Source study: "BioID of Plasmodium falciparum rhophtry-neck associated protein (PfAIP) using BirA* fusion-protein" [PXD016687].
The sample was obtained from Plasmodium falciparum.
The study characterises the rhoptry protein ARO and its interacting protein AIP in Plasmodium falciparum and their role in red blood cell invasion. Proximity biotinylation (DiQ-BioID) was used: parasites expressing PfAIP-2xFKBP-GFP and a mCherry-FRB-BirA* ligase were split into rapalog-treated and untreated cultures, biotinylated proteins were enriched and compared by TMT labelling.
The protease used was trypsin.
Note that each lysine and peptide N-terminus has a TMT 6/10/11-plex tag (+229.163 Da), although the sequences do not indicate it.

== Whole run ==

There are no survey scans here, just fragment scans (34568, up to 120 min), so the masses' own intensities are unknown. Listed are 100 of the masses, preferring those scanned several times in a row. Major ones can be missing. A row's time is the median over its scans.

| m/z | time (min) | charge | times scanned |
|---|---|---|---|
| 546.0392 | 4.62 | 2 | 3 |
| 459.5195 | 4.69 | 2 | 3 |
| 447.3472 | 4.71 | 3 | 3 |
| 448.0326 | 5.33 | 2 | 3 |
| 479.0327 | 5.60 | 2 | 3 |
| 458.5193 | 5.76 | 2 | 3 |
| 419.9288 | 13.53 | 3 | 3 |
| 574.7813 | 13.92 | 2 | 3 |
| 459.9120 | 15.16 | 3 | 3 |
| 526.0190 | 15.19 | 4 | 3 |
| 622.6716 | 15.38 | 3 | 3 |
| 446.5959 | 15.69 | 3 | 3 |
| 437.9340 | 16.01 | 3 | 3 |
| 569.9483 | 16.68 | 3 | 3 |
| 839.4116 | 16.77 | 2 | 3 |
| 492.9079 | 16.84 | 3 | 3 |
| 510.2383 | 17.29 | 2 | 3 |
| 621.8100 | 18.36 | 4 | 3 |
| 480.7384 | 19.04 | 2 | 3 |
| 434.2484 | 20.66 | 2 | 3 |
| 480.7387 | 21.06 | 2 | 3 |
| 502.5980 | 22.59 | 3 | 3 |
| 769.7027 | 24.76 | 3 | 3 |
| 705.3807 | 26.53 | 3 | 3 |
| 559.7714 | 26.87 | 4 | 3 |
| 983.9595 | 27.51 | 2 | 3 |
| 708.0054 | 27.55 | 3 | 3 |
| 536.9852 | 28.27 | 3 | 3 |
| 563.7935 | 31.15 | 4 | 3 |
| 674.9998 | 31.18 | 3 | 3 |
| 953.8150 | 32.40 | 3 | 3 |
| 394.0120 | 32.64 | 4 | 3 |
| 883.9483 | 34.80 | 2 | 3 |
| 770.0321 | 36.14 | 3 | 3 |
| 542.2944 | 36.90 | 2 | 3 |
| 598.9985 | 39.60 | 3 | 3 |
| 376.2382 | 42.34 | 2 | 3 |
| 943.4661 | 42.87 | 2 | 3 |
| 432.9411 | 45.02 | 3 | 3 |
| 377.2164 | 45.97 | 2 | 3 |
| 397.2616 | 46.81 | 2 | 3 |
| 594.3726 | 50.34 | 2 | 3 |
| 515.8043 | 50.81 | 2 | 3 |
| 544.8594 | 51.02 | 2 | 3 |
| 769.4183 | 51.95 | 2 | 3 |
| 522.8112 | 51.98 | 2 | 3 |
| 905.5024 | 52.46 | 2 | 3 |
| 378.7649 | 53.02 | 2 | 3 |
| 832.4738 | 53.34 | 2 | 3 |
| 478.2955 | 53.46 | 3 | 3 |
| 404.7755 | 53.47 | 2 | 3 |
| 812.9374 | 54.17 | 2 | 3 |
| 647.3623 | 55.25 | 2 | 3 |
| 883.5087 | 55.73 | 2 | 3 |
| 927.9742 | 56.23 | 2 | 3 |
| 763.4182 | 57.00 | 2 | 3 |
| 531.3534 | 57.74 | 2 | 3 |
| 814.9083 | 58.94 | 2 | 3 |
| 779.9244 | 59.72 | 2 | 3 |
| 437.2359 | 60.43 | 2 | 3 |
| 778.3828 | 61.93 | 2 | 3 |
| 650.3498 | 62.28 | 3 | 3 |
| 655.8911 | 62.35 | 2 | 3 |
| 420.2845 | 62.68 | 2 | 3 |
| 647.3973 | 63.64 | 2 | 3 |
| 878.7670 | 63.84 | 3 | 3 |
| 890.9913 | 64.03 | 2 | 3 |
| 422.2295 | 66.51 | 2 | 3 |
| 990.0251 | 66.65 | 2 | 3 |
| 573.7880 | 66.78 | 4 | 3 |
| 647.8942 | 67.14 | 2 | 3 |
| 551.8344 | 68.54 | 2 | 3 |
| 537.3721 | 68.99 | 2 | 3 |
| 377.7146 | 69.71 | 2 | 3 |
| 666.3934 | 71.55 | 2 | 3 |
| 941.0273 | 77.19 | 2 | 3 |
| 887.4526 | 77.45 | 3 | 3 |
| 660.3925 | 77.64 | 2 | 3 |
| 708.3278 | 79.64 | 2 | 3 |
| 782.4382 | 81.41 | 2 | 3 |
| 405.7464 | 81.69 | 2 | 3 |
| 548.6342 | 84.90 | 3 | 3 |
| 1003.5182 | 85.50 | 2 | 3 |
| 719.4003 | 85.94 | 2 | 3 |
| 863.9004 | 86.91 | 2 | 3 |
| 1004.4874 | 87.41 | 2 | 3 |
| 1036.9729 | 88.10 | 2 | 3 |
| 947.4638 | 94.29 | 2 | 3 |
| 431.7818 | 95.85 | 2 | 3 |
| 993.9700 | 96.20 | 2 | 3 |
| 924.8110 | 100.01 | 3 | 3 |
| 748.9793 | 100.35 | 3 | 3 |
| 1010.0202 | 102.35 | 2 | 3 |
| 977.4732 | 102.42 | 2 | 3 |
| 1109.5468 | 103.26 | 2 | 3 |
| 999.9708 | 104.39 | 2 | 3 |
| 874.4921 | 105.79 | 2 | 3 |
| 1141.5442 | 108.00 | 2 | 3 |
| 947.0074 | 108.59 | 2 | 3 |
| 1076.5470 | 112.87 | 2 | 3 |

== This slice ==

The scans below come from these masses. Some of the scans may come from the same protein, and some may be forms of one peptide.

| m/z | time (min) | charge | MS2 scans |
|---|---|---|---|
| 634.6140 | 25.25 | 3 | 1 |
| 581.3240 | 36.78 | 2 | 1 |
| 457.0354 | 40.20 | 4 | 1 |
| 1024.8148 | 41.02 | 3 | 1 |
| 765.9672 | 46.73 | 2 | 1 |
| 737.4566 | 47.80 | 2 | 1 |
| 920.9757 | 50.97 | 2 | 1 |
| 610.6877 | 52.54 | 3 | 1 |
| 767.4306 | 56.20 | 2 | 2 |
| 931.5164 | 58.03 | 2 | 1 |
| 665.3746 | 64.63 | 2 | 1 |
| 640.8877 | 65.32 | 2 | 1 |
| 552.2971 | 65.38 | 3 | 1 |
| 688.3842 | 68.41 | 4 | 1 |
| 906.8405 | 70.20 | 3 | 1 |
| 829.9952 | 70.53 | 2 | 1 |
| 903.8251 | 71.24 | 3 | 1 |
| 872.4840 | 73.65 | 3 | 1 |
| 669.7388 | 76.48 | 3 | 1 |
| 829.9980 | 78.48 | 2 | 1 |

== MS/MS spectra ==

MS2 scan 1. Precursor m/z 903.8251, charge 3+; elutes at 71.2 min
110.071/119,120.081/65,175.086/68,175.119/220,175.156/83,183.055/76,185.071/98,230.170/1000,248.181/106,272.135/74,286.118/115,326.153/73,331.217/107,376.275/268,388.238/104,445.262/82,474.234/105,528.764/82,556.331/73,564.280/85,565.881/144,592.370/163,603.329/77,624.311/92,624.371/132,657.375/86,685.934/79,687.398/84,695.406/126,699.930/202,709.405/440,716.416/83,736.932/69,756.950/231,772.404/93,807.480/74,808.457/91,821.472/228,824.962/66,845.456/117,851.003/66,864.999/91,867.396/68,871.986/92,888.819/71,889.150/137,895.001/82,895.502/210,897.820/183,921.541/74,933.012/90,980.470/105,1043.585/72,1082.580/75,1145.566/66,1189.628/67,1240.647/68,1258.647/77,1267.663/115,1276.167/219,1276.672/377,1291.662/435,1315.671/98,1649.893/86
Candidates, best first:
1. TNTGIENTKPTIINESTFNR isolated at M+1	90%
From: Uncharacterized protein (PF3D7_1443100, Q8IL40)
Assigned peaks: 120.081 is immonium F | 175.119 is y1 | 230.170 is intact tag | 272.135 is y2-NH3 | 331.217 is b1 | 445.262 is b2 | 603.329 is b4 | 624.311 is y5 | 709.405 is b9++ | 716.416 is b5 | 808.457 is b11++ | 824.962 is y12++ | 845.456 is b6 | 864.999 is b12++ | 867.396 is y7 | 897.820 is precursor-NH3+++ | 921.541 is b13++ | 980.470 is y8 | 1189.628 is y19++ | 1267.663 is b19++ | 1291.662 is y11

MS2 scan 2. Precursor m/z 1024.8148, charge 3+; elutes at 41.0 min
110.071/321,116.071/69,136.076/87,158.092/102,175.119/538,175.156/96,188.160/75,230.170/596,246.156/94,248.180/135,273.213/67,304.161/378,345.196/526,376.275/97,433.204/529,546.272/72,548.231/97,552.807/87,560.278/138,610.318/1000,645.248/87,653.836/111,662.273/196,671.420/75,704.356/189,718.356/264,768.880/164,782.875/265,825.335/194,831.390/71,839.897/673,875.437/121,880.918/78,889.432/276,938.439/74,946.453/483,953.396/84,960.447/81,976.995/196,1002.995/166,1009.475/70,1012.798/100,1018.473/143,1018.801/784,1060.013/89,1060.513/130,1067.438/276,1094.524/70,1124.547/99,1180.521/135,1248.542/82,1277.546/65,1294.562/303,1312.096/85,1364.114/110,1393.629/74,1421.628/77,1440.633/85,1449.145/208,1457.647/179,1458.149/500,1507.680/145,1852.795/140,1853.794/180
Candidates, best first:
1. DSNSNKDSEENVNLNQYNDEER isolated at M+1	99%
From: Kelch domain-containing protein, putative (PF3D7_1468100, Q8IKF6)
Assigned peaks: 136.076 is immonium Y | 158.092 is y1-NH3 | 175.119 is y1 | 230.170 is intact tag | 304.161 is y2 | 345.196 is b1 | 433.204 is y3 | 546.272 is b3 | 548.231 is y4 | 552.807 is b6++ | 610.318 is b7++ | 645.248 is y5-NH3 | 653.836 is b8++ | 662.273 is y5 | 718.356 is b9++ | 782.875 is b10++ | 825.335 is y6 | 831.390 is b11-NH3++ | 839.897 is b11++ | 880.918 is b12-NH3++ | 889.432 is b12++ | 946.453 is b13++ | 953.396 is y7 | 1002.995 is b14++ | 1018.473 is precursor-H2O+++ | 1018.801 is precursor-NH3+++ | 1060.013 is b15++ | 1060.513 is b15++ 13C | 1067.438 is y8 | 1180.521 is y9 | 1277.546 is y10-NH3 | 1294.562 is y10 | 1312.096 is y20-NH3++ | 1364.114 is y21++ | 1393.629 is y11 | 1440.633 is b21-NH3++ | 1449.145 is b21++ | 1507.680 is y12 | 1852.795 is y15 | 1853.794 is y15 13C

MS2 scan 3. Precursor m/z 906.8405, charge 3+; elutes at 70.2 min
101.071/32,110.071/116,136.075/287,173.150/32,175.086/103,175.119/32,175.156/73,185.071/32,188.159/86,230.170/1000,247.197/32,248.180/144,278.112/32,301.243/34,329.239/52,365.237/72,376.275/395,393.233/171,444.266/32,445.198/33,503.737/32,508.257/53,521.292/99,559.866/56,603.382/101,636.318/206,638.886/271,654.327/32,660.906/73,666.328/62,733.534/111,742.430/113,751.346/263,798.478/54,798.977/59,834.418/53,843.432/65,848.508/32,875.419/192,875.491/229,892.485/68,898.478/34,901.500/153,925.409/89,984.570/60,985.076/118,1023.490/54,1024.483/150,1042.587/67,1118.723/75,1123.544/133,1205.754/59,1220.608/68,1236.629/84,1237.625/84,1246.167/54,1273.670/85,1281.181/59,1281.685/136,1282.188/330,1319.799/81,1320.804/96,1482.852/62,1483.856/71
Candidates, best first:
1. YQDN(+0.98)SSVVLYNSGTNIKK	99%
From: Kelch domain-containing protein, putative (PF3D7_1468100, Q8IKF6)
Assigned peaks: 101.071 is immonium Q | 136.075 is immonium Y | 230.170 is intact tag | 365.237 is a1 | 376.275 is y1 | 393.233 is b1 | 521.292 is b2 | 559.866 is y6++ | 603.382 is y7++ | 636.318 is b3 | 733.534 is y2 | 751.346 is b4 | 798.478 is y10++ | 798.977 is y10++ 13C | 925.409 is b6 | 984.570 is y14++ | 985.076 is y14++ 13C | 1024.483 is b7 | 1118.723 is y6 | 1123.544 is b8 | 1205.754 is y7 | 1236.629 is b9 | 1237.625 is b9 13C | 1319.799 is y8 | 1320.804 is y8 13C | 1482.852 is y9 | 1483.856 is y9 13C

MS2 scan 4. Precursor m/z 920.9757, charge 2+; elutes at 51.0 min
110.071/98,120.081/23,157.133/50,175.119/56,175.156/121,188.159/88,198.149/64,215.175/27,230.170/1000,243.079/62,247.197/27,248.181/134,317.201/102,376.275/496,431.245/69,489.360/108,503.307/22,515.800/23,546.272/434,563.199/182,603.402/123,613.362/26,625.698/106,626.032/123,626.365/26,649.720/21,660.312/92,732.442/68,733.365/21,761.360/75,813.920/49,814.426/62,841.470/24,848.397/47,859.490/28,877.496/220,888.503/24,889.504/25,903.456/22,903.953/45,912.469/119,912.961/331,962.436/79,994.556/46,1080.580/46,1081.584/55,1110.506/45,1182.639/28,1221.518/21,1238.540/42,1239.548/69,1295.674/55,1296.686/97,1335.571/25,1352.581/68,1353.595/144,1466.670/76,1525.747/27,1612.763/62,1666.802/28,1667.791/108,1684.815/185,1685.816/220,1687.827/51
Candidates, best first:
1. SNDNTSNFENIK	99%
From: FACT complex subunit (O00867)
Assigned peaks: 120.081 is immonium F | 230.170 is intact tag | 317.201 is b1 | 376.275 is y1 | 431.245 is b2 | 489.360 is y2 | 546.272 is b3 | 603.402 is y3 | 660.312 is b4 | 732.442 is y4 | 733.365 is a5 | 761.360 is b5 | 848.397 is b6 | 912.469 is precursor-NH3++ | 962.436 is b7 | 1080.580 is y7 | 1081.584 is y7 13C | 1221.518 is b9-NH3 | 1238.540 is b9 | 1295.674 is y9 | 1335.571 is b10-NH3 | 1352.581 is b10

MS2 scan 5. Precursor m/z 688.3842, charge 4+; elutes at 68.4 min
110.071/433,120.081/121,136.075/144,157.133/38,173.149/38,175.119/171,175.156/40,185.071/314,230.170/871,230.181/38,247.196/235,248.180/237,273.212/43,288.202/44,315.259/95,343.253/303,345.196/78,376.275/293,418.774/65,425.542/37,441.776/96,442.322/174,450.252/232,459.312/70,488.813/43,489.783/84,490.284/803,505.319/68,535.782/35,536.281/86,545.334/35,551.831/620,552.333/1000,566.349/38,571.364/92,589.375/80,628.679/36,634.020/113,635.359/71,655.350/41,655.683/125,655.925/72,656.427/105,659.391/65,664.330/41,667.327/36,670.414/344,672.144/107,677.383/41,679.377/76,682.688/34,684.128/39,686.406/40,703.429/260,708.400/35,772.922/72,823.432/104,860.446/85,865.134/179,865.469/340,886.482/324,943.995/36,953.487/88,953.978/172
Candidates, best first:
1. N(+0.98)KYNNLEYFENKEK	70%
2. NKYN(+0.98)NLEYFENKEK	25%
These differ only in where the modification sits.
From: Kelch domain-containing protein, putative (PF3D7_1468100, Q8IKF6)
Assigned peaks for the first candidate: 120.081 is immonium F | 136.075 is immonium Y | 230.170 is intact tag | 345.196 is b1 | 376.275 is y1 | 488.813 is y4++ | 490.284 is b4++ | 505.319 is y2 | 684.128 is precursor-NH3++++ | 708.400 is y7++ | 772.922 is y8++ | 823.432 is b9++ | 886.482 is y10++

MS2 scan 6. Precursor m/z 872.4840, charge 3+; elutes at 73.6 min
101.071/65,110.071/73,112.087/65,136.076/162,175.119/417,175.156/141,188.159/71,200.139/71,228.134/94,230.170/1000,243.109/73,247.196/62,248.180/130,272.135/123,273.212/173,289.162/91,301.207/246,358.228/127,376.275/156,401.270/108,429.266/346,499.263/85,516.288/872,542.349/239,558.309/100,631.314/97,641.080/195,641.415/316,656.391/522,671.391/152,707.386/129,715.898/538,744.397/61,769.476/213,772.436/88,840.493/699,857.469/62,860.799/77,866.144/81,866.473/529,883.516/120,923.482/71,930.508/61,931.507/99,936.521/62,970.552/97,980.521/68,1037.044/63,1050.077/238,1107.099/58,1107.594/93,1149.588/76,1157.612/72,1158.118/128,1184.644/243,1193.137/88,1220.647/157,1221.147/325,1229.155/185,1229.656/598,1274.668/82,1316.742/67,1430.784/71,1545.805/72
Candidates, best first:
1. AGALNINSVDNTNKLDNINR isolated at M+1	90%
From: TBCC domain-containing protein, putative (PF3D7_1203300, Q8I612)
Assigned peaks: 112.087 is immonium R-NH3 | 175.119 is y1 | 200.139 is internal LN-CO | 228.134 is internal LN | 230.170 is intact tag | 272.135 is y2-NH3 | 273.212 is a1 | 289.162 is y2 | 301.207 is b1 | 358.228 is b2 | 401.270 is a3 | 429.266 is b3 | 499.263 is y4-NH3 | 516.288 is y4 | 542.349 is b4 | 631.314 is y5 | 656.391 is b5 | 707.386 is y10-NH3++ | 715.898 is y10++ | 744.397 is y6 | 769.476 is b6 | 866.144 is precursor-H2O+++ | 866.473 is precursor-H2O+++ 13C | 883.516 is b7 | 923.482 is y14++ | 970.552 is b8 | 1037.044 is y16++ | 1050.077 is b16++ | 1107.099 is b17++ | 1107.594 is b17++ 13C | 1157.612 is y19++ | 1158.118 is y19++ 13C | 1184.644 is b10 | 1316.742 is y9 | 1430.784 is y10 | 1545.805 is y11

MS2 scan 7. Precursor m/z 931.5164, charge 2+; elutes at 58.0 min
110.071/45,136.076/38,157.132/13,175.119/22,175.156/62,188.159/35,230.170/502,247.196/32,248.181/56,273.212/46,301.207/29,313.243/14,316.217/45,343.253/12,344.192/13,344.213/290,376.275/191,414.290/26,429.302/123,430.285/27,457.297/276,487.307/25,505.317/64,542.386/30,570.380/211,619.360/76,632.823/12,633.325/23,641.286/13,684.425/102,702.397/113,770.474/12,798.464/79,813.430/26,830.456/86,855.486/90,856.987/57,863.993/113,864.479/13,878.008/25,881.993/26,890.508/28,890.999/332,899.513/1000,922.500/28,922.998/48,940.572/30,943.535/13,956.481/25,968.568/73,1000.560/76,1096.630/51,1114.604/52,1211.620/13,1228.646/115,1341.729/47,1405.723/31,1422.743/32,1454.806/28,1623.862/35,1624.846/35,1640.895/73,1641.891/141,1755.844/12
Candidates, best first:
1. NLINNGLQM(+15.99)NEK	99%
From: Kelch domain-containing protein, putative (PF3D7_1468100, Q8IKF6)
Assigned peaks: 230.170 is intact tag | 316.217 is a1 | 344.213 is b1 | 376.275 is y1 | 429.302 is a2 | 457.297 is b2 | 487.307 is y2-H2O | 505.317 is y2 | 542.386 is a3 | 570.380 is b3 | 619.360 is y3 | 684.425 is b4 | 702.397 is y4-CH4SO | 770.474 is a5 | 798.464 is b5 | 830.456 is y5-CH4SO | 855.486 is b6 | 899.513 is precursor-CH4SO++ | 922.500 is precursor-H2O++ | 922.998 is precursor-NH3++ | 940.572 is a7 | 943.535 is y6-CH4SO | 968.568 is b7 | 1000.560 is y7-CH4SO | 1096.630 is b8 | 1114.604 is y8-CH4SO | 1228.646 is y9-CH4SO | 1341.729 is y10-CH4SO | 1405.723 is y10 | 1422.743 is b11-CH4SO | 1454.806 is y11-CH4SO

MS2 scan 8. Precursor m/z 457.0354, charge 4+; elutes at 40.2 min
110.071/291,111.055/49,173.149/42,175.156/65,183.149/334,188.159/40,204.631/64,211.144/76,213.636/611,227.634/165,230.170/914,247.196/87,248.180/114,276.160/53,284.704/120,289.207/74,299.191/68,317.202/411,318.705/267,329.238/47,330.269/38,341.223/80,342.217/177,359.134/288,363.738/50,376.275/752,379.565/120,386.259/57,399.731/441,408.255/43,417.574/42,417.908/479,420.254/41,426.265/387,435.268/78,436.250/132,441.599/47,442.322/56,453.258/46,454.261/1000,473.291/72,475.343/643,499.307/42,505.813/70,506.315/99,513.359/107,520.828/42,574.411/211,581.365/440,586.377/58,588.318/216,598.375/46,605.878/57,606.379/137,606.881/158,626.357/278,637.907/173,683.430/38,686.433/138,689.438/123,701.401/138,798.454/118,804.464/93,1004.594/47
Candidates, best first:
1. SHPLKDDVVK	99%
From: Small ribosomal subunit protein uS5 (PF3D7_1447000, Q8IL02)
Assigned peaks: 110.071 is immonium H | 183.149 is internal PL-CO | 211.144 is internal PL | 227.634 is b2++ | 230.170 is intact tag | 276.160 is b3++ | 289.207 is a1 | 317.202 is b1 | 341.223 is b5+++ | 376.275 is y1 | 379.565 is b6+++ | 417.908 is b7+++ | 426.265 is a2 | 436.250 is b2-H2O | 454.261 is b2 | 473.291 is internal KD | 475.343 is y2 | 574.411 is y3 | 581.365 is y6++ | 586.377 is internal LKD | 588.318 is internal KDD | 626.357 is b7++ | 637.907 is y7++ | 683.430 is internal PLKD | 686.433 is y8++ | 689.438 is y4 | 701.401 is internal LKDD | 798.454 is internal PLKDD | 804.464 is y5

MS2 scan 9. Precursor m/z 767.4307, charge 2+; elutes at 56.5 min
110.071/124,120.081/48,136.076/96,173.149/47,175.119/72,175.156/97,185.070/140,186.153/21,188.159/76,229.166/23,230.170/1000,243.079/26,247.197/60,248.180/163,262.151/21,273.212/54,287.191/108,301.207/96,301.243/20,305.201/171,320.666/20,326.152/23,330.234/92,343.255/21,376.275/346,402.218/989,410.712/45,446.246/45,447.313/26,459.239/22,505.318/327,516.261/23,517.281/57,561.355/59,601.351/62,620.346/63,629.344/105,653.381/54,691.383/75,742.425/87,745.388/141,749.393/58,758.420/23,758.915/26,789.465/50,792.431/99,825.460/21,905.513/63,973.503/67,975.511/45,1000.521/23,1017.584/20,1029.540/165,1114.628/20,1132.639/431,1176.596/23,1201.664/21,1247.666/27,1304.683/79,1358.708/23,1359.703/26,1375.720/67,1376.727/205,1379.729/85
Candidates, best first:
1. SEALDIDNAK	90%
From: FACT complex subunit (O00867)
Assigned peaks: 230.170 is intact tag | 376.275 is y1 | 446.246 is b2 | 447.313 is y2 | 517.281 is b3 | 561.355 is y3 | 745.388 is b5 | 758.420 is precursor-H2O++ | 758.915 is precursor-NH3++ | 789.465 is y5 | 973.503 is b7 | 1017.584 is y7

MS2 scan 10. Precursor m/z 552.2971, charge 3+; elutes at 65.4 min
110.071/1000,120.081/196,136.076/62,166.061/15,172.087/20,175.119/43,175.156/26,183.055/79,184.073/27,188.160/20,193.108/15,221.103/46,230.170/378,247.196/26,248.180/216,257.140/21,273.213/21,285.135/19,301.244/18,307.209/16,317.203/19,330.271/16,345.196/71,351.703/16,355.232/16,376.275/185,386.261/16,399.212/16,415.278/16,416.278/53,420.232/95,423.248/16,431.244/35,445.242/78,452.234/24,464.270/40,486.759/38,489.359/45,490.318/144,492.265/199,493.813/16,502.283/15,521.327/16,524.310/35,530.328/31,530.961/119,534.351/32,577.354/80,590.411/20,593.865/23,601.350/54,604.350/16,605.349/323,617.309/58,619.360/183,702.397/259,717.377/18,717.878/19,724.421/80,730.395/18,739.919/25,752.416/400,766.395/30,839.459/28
Candidates, best first:
1. DFIFHM(+15.99)ENK	99%
From: D13 (D13, Q868T2)
Assigned peaks: 110.071 is immonium H | 120.081 is immonium F | 230.170 is intact tag | 257.140 is internal FH-CO | 285.135 is internal FH | 317.203 is a1 | 345.196 is b1 | 376.275 is y1 | 420.232 is y5-CH4SO++ | 445.242 is b5++ | 452.234 is y5++ | 464.270 is a2 | 490.318 is y2 | 492.265 is b2 | 530.961 is precursor-CH4SO+++ | 577.354 is a3 | 601.350 is y3-H2O | 605.349 is b3 | 619.360 is y3 | 702.397 is y4-CH4SO | 724.421 is a4 | 752.416 is b4 | 766.395 is y4 | 839.459 is y5-CH4SO

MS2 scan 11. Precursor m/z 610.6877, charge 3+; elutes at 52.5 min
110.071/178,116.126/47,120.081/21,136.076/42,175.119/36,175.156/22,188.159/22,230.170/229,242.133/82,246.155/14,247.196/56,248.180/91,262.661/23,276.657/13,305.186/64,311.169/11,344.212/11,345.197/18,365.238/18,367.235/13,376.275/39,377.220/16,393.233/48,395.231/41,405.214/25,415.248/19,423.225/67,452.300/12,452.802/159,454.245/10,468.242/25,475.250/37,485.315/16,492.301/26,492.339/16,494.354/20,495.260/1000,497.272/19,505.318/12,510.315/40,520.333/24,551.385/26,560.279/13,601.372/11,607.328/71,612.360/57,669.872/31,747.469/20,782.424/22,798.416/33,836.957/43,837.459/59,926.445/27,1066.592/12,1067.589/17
Candidates, best first:
1. YVN(+0.98)GFN(+0.98)GNKK	99%
From: Serine esterase, putative (PF3D7_1116100, C6S3F2)
Assigned peaks: 120.081 is immonium F | 136.076 is immonium Y | 230.170 is intact tag | 365.238 is a1 | 376.275 is y1 | 393.233 is b1 | 452.802 is y4++ | 492.301 is b2 | 510.315 is y5++ | 607.328 is b3 | 612.360 is y7++ | 669.872 is y8++ | 926.445 is b6

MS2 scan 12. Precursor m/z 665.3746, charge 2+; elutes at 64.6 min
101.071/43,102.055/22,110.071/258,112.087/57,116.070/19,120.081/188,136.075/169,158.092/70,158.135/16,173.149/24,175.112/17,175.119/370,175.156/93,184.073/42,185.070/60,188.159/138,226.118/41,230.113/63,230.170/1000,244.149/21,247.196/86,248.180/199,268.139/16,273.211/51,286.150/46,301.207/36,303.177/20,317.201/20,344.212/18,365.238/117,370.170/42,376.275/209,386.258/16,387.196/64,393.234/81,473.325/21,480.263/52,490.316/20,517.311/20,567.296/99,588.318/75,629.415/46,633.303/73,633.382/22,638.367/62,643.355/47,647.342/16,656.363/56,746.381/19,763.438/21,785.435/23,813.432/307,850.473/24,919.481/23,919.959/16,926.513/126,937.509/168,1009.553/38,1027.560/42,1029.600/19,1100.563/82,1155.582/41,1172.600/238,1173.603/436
Candidates, best first:
1. YSSVFITQR	99%
From: Kelch domain-containing protein, putative (PF3D7_1468100, Q8IKF6)
Assigned peaks: 101.071 is immonium Q | 112.087 is immonium R-NH3 | 120.081 is immonium F | 136.075 is immonium Y | 158.092 is y1-NH3 | 175.119 is y1 | 230.170 is intact tag | 286.150 is y2-NH3 | 303.177 is y2 | 365.238 is a1 | 387.196 is y3-NH3 | 393.234 is b1 | 480.263 is b2 | 517.311 is y4 | 567.296 is b3 | 647.342 is y5-NH3 | 656.363 is precursor-H2O++ | 763.438 is y6 | 785.435 is a5 | 813.432 is b5 | 850.473 is y7 | 926.513 is b6 | 937.509 is y8 | 1009.553 is b7-H2O | 1027.560 is b7

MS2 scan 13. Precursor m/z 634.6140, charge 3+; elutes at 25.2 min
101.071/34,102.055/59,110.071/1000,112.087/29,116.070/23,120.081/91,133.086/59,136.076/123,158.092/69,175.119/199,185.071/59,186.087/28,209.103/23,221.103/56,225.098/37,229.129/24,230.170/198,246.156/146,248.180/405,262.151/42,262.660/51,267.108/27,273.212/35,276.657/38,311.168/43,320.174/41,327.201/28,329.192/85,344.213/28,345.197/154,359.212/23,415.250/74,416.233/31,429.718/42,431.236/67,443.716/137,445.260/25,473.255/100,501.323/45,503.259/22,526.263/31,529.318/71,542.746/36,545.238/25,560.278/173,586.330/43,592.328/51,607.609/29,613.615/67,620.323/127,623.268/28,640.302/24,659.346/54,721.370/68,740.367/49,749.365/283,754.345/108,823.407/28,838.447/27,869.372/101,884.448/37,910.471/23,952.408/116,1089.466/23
Candidates, best first:
1. N(+0.98)GAFEHM(+15.99)N(+0.98)NNTYSR	95%
From: D13 (D13, Q868T2)
Assigned peaks: 102.055 is immonium E | 110.071 is immonium H | 112.087 is immonium R-NH3 | 120.081 is immonium F | 136.076 is immonium Y | 158.092 is y1-NH3 | 175.119 is y1 | 230.170 is intact tag | 262.151 is y2 | 267.108 is internal EH | 345.197 is b1 | 443.716 is b6++ | 445.260 is a3 | 473.255 is b3 | 526.263 is y4 | 592.328 is a4 | 620.323 is b4 | 640.302 is y5 | 721.370 is a5 | 749.365 is b5 | 754.345 is y6 | 869.372 is y7 | 952.408 is y8-CH4SO | 1089.466 is y9-CH4SO

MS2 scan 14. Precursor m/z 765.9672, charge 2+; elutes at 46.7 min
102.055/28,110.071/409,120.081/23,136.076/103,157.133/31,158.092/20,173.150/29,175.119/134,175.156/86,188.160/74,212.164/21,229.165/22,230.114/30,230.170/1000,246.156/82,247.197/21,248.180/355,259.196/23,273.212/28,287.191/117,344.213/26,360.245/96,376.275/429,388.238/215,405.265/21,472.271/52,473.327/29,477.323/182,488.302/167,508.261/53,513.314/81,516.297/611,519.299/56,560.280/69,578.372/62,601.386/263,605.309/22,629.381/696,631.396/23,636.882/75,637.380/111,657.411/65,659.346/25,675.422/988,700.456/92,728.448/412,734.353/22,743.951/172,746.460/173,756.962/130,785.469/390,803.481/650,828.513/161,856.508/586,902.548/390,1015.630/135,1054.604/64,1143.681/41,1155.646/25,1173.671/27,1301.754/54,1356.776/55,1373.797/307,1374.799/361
Candidates, best first:
1. GTQIVGAPTTK	99%
From: Small ribosomal subunit protein uS5 (PF3D7_1447000, Q8IL02)
Assigned peaks: 230.114 is internal TQ | 230.170 is intact tag | 259.196 is a1 | 287.191 is b1 | 360.245 is a2 | 376.275 is y1 | 388.238 is b2 | 477.323 is y2 | 488.302 is a3 | 516.297 is b3 | 578.372 is y3 | 601.386 is a4 | 629.381 is b4 | 657.411 is y4-H2O | 675.422 is y4 | 700.456 is a5 | 728.448 is b5 | 746.460 is y5 | 756.962 is precursor-H2O++ | 785.469 is b6 | 803.481 is y6 | 828.513 is a7 | 856.508 is b7 | 902.548 is y7 | 1015.630 is y8 | 1054.604 is b9 | 1143.681 is y9 | 1155.646 is b10

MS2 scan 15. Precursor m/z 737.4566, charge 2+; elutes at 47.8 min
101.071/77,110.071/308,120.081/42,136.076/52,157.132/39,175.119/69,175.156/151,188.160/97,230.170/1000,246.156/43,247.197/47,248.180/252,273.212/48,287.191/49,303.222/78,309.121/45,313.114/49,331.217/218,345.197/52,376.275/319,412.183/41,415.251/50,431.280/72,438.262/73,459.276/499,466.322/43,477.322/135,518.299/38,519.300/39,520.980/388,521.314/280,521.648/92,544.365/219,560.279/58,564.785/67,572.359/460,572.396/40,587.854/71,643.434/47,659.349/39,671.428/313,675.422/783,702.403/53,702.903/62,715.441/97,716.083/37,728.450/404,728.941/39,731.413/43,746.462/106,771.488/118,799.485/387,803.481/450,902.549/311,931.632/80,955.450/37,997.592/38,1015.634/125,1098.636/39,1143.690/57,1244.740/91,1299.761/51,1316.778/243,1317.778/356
Against scan 14, this peptide measures about 57.02 Da lighter. Recurring here: that scan's y1, y2, y4, y5, y6, y7, y8 and y9. Moved by the same mass: scan 14's b2 to 331.217 (b1 here), b3 to 459.276 (b2 here), b4 to 572.359 (b3 here), b5 to 671.428 (b4 here), b6 to 728.450 (b5 here).
Candidates, best first:
1. TQIVGAPTTK	99%
From: Small ribosomal subunit protein uS5 (PF3D7_1447000, Q8IL02)
Assigned peaks: 101.071 is immonium Q | 230.170 is intact tag | 303.222 is a1 | 331.217 is b1 | 376.275 is y1 | 431.280 is a2 | 459.276 is b2 | 477.322 is y2 | 544.365 is a3 | 572.359 is b3 | 643.434 is a4 | 671.428 is b4 | 675.422 is y4 | 728.450 is b5 | 728.941 is precursor-NH3++ | 746.462 is y5 | 771.488 is a6 | 799.485 is b6 | 803.481 is y6 | 902.549 is y7 | 997.592 is b8 | 1015.634 is y8 | 1098.636 is b9 | 1143.690 is y9

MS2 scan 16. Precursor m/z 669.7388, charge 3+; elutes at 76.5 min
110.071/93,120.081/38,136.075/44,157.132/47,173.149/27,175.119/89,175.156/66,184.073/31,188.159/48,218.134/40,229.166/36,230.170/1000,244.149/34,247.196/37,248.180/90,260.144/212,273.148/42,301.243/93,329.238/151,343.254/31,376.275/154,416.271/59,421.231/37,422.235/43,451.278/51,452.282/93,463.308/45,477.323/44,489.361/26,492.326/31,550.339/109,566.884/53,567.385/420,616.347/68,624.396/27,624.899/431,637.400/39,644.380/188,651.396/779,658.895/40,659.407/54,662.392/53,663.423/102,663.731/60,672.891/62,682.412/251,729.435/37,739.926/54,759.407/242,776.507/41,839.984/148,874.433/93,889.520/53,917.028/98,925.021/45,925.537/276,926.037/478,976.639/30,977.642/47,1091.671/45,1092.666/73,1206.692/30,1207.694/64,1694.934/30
Candidates, best first:
1. VSLDN(+0.98)DKILSSK	99%
From: Kelch domain-containing protein, putative (PF3D7_1468100, Q8IKF6)
Assigned peaks: 230.170 is intact tag | 301.243 is a1 | 329.238 is b1 | 376.275 is y1 | 416.271 is b2 | 463.308 is y2 | 550.339 is y3 | 567.385 is y6++ | 616.347 is b7++ | 624.899 is y7++ | 644.380 is b4 | 663.423 is y4 | 663.731 is precursor-H2O+++ | 672.891 is b8++ | 682.412 is y8++ | 729.435 is b9++ | 739.926 is y9++ | 759.407 is b5 | 776.507 is y5 | 839.984 is y11++ | 874.433 is b6

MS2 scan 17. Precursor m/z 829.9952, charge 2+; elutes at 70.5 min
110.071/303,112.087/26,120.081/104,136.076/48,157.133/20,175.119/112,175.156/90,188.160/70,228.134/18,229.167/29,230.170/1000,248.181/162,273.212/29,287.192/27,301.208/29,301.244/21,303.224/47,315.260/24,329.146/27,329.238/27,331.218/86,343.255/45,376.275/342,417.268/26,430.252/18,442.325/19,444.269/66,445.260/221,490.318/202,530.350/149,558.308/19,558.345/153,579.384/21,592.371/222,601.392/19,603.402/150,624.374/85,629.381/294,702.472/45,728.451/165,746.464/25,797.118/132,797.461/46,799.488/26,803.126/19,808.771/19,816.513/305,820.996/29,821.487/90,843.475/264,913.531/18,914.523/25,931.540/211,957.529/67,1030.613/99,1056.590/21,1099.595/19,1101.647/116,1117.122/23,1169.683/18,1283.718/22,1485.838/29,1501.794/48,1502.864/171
Candidates, best first:
1. TNIAVN(+0.98)NVLNK	99%
From: Uncharacterized protein (PF3D7_0824800, Q8IB82)
Assigned peaks: 228.134 is internal NI | 230.170 is intact tag | 303.224 is a1 | 329.146 is internal VN(+0.98)N | 331.218 is b1 | 376.275 is y1 | 417.268 is a2 | 445.260 is b2 | 490.318 is y2 | 530.350 is a3 | 558.345 is b3 | 603.402 is y3 | 629.381 is b4 | 702.472 is y4 | 728.451 is b5 | 799.488 is y5-NH3 | 816.513 is y5 | 820.996 is precursor-H2O++ | 821.487 is precursor-NH3++ | 843.475 is b6 | 914.523 is y6-NH3 | 931.540 is y6 | 957.529 is b7 | 1030.613 is y7 | 1056.590 is b8 | 1101.647 is y8 | 1169.683 is b9 | 1283.718 is b10

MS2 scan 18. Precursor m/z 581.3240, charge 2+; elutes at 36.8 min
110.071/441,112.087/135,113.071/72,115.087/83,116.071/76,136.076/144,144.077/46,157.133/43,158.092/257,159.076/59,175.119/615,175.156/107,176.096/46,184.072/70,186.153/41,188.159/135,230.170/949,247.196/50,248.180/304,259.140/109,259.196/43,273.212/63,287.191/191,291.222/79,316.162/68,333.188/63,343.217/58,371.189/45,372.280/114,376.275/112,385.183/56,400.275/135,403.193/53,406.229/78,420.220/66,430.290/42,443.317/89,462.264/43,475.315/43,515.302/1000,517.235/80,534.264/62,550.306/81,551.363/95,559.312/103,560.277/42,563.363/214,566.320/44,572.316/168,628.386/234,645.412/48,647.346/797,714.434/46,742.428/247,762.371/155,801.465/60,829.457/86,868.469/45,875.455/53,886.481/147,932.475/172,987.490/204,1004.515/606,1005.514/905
Candidates, best first:
1. GIDINSGTR	99%
From: Kelch domain-containing protein, putative (PF3D7_1468100, Q8IKF6)
Assigned peaks: 112.087 is immonium R-NH3 | 158.092 is y1-NH3 | 159.076 is internal GT | 175.119 is y1 | 230.170 is intact tag | 259.140 is y2-NH3 | 259.196 is a1 | 287.191 is b1 | 316.162 is y3-NH3 | 333.188 is y3 | 372.280 is a2 | 400.275 is b2 | 403.193 is y4-NH3 | 420.220 is y4 | 515.302 is b3 | 517.235 is y5-NH3 | 534.264 is y5 | 572.316 is precursor-H2O++ | 628.386 is b4 | 647.346 is y6 | 714.434 is a5 | 742.428 is b5 | 762.371 is y7 | 801.465 is a6 | 829.457 is b6 | 868.469 is b7-H2O | 875.455 is y8 | 886.481 is b7

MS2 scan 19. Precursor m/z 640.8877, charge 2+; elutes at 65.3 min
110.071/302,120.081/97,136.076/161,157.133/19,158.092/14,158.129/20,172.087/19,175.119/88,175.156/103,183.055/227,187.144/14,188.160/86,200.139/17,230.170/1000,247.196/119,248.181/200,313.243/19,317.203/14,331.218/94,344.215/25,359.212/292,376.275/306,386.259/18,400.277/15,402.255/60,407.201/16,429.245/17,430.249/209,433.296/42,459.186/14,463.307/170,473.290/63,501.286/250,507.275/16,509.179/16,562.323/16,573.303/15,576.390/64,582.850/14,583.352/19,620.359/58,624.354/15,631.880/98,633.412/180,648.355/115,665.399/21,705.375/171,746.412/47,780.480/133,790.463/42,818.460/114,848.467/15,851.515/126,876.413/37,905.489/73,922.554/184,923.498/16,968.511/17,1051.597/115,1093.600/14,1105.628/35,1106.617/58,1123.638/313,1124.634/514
Candidates, best first:
1. EAAFGLSK	99%
From: Kelch domain-containing protein, putative (PF3D7_1468100, Q8IKF6)
Assigned peaks: 120.081 is immonium F | 230.170 is intact tag | 331.218 is a1 | 359.212 is b1 | 376.275 is y1 | 402.255 is a2 | 430.249 is b2 | 463.307 is y2 | 473.290 is a3 | 501.286 is b3 | 576.390 is y3 | 620.359 is a4 | 631.880 is precursor-H2O++ | 633.412 is y4 | 648.355 is b4 | 705.375 is b5 | 780.480 is y5 | 790.463 is a6 | 818.460 is b6 | 851.515 is y6 | 905.489 is b7 | 922.554 is y7

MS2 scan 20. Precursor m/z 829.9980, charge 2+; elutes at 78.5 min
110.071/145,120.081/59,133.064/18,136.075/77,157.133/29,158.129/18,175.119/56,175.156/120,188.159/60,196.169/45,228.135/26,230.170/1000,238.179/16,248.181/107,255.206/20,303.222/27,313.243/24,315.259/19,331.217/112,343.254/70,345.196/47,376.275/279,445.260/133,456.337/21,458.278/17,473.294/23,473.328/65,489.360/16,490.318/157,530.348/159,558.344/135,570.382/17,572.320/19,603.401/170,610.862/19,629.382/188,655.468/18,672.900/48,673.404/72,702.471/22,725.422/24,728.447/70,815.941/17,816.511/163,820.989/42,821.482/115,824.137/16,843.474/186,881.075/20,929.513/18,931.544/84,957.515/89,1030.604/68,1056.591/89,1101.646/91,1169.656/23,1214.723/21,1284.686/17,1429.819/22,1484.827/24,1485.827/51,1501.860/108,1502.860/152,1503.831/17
Same precursor as scan 17, but 8 min later. Shared peaks include that scan's y1, y2, y3, y4, y5, y6, y7 and y8.
Candidates, best first:
1. TNIAVN(+0.98)NVLNK	99%
From: Uncharacterized protein (PF3D7_0824800, Q8IB82)
Assigned peaks: 228.135 is internal NI | 230.170 is intact tag | 303.222 is a1 | 331.217 is b1 | 376.275 is y1 | 445.260 is b2 | 473.294 is y2-NH3 | 490.318 is y2 | 530.348 is a3 | 558.344 is b3 | 603.401 is y3 | 629.382 is b4 | 702.471 is y4 | 728.447 is b5 | 816.511 is y5 | 820.989 is precursor-H2O++ | 821.482 is precursor-NH3++ | 843.474 is b6 | 931.544 is y6 | 957.515 is b7 | 1030.604 is y7 | 1056.591 is b8 | 1101.646 is y8 | 1169.656 is b9 | 1214.723 is y9

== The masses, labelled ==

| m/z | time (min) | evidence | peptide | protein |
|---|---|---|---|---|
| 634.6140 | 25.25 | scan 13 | N(+0.98)GAFEHM(+15.99)N(+0.98)NNTYSR | D13 |
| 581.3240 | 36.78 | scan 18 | GIDINSGTR | Kelch domain-containing protein, putative (Q8IKF6) |
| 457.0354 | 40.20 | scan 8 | SHPLKDDVVK | Small ribosomal subunit protein uS5 (Q8IL02) |
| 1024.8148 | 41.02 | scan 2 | DSNSNKDSEENVNLNQYNDEER isolated at M+1 | Kelch domain-containing protein, putative (Q8IKF6) |
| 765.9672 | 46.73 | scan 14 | GTQIVGAPTTK | Small ribosomal subunit protein uS5 (Q8IL02) |
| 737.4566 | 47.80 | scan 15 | TQIVGAPTTK | Small ribosomal subunit protein uS5 (Q8IL02) |
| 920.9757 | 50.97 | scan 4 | SNDNTSNFENIK | FACT complex subunit (O00867) |
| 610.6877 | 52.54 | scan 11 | YVN(+0.98)GFN(+0.98)GNKK | Serine esterase, putative (C6S3F2) |
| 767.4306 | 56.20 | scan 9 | SEALDIDNAK | FACT complex subunit (O00867) |
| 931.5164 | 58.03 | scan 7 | NLINNGLQM(+15.99)NEK | Kelch domain-containing protein, putative (Q8IKF6) |
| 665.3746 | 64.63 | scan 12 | YSSVFITQR | Kelch domain-containing protein, putative (Q8IKF6) |
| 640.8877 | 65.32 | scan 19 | EAAFGLSK | Kelch domain-containing protein, putative (Q8IKF6) |
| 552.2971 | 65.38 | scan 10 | DFIFHM(+15.99)ENK | D13 |
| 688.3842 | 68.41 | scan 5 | N(+0.98)KYNNLEYFENKEK (site uncertain) | Kelch domain-containing protein, putative (Q8IKF6) |
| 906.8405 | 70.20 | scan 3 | YQDN(+0.98)SSVVLYNSGTNIKK | Kelch domain-containing protein, putative (Q8IKF6) |
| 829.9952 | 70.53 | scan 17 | TNIAVN(+0.98)NVLNK | Uncharacterized protein (Q8IB82) |
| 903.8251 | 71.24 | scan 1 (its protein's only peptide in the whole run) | TNTGIENTKPTIINESTFNR isolated at M+1 | Uncharacterized protein (Q8IL40) (rests on one peptide) |
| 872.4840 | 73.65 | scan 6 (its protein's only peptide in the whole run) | AGALNINSVDNTNKLDNINR isolated at M+1 | TBCC domain-containing protein, putative (Q8I612) (rests on one peptide) |
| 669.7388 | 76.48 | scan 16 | VSLDN(+0.98)DKILSSK | Kelch domain-containing protein, putative (Q8IKF6) |
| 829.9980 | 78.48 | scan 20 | TNIAVN(+0.98)NVLNK | Uncharacterized protein (Q8IB82) |

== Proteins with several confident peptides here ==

- Scans 2, 3, 5, 7, 12, 16, 18 and 19: 8 peptides of Kelch domain-containing protein, putative (PF3D7_1468100, Q8IKF6). These scans cover residues 108-116, 135-146, 238-251, 564-571, 633-644, 1122-1130, 1349-1366 and 1894-1915 of its 2558 residues.
- Scans 4 and 9: 2 peptides of FACT complex subunit (O00867). These scans cover residues 2-11 and 105-116 of its 279 residues.
- Scans 8, 14 and 15: 3 peptides of Small ribosomal subunit protein uS5 (PF3D7_1447000, Q8IL02). These scans cover residues 85-94 and 187-197 of its 272 residues.
- Scans 10 and 13: 2 peptides of D13 (D13, Q868T2). These scans cover residues 260-273 and 621-629 of its 862 residues.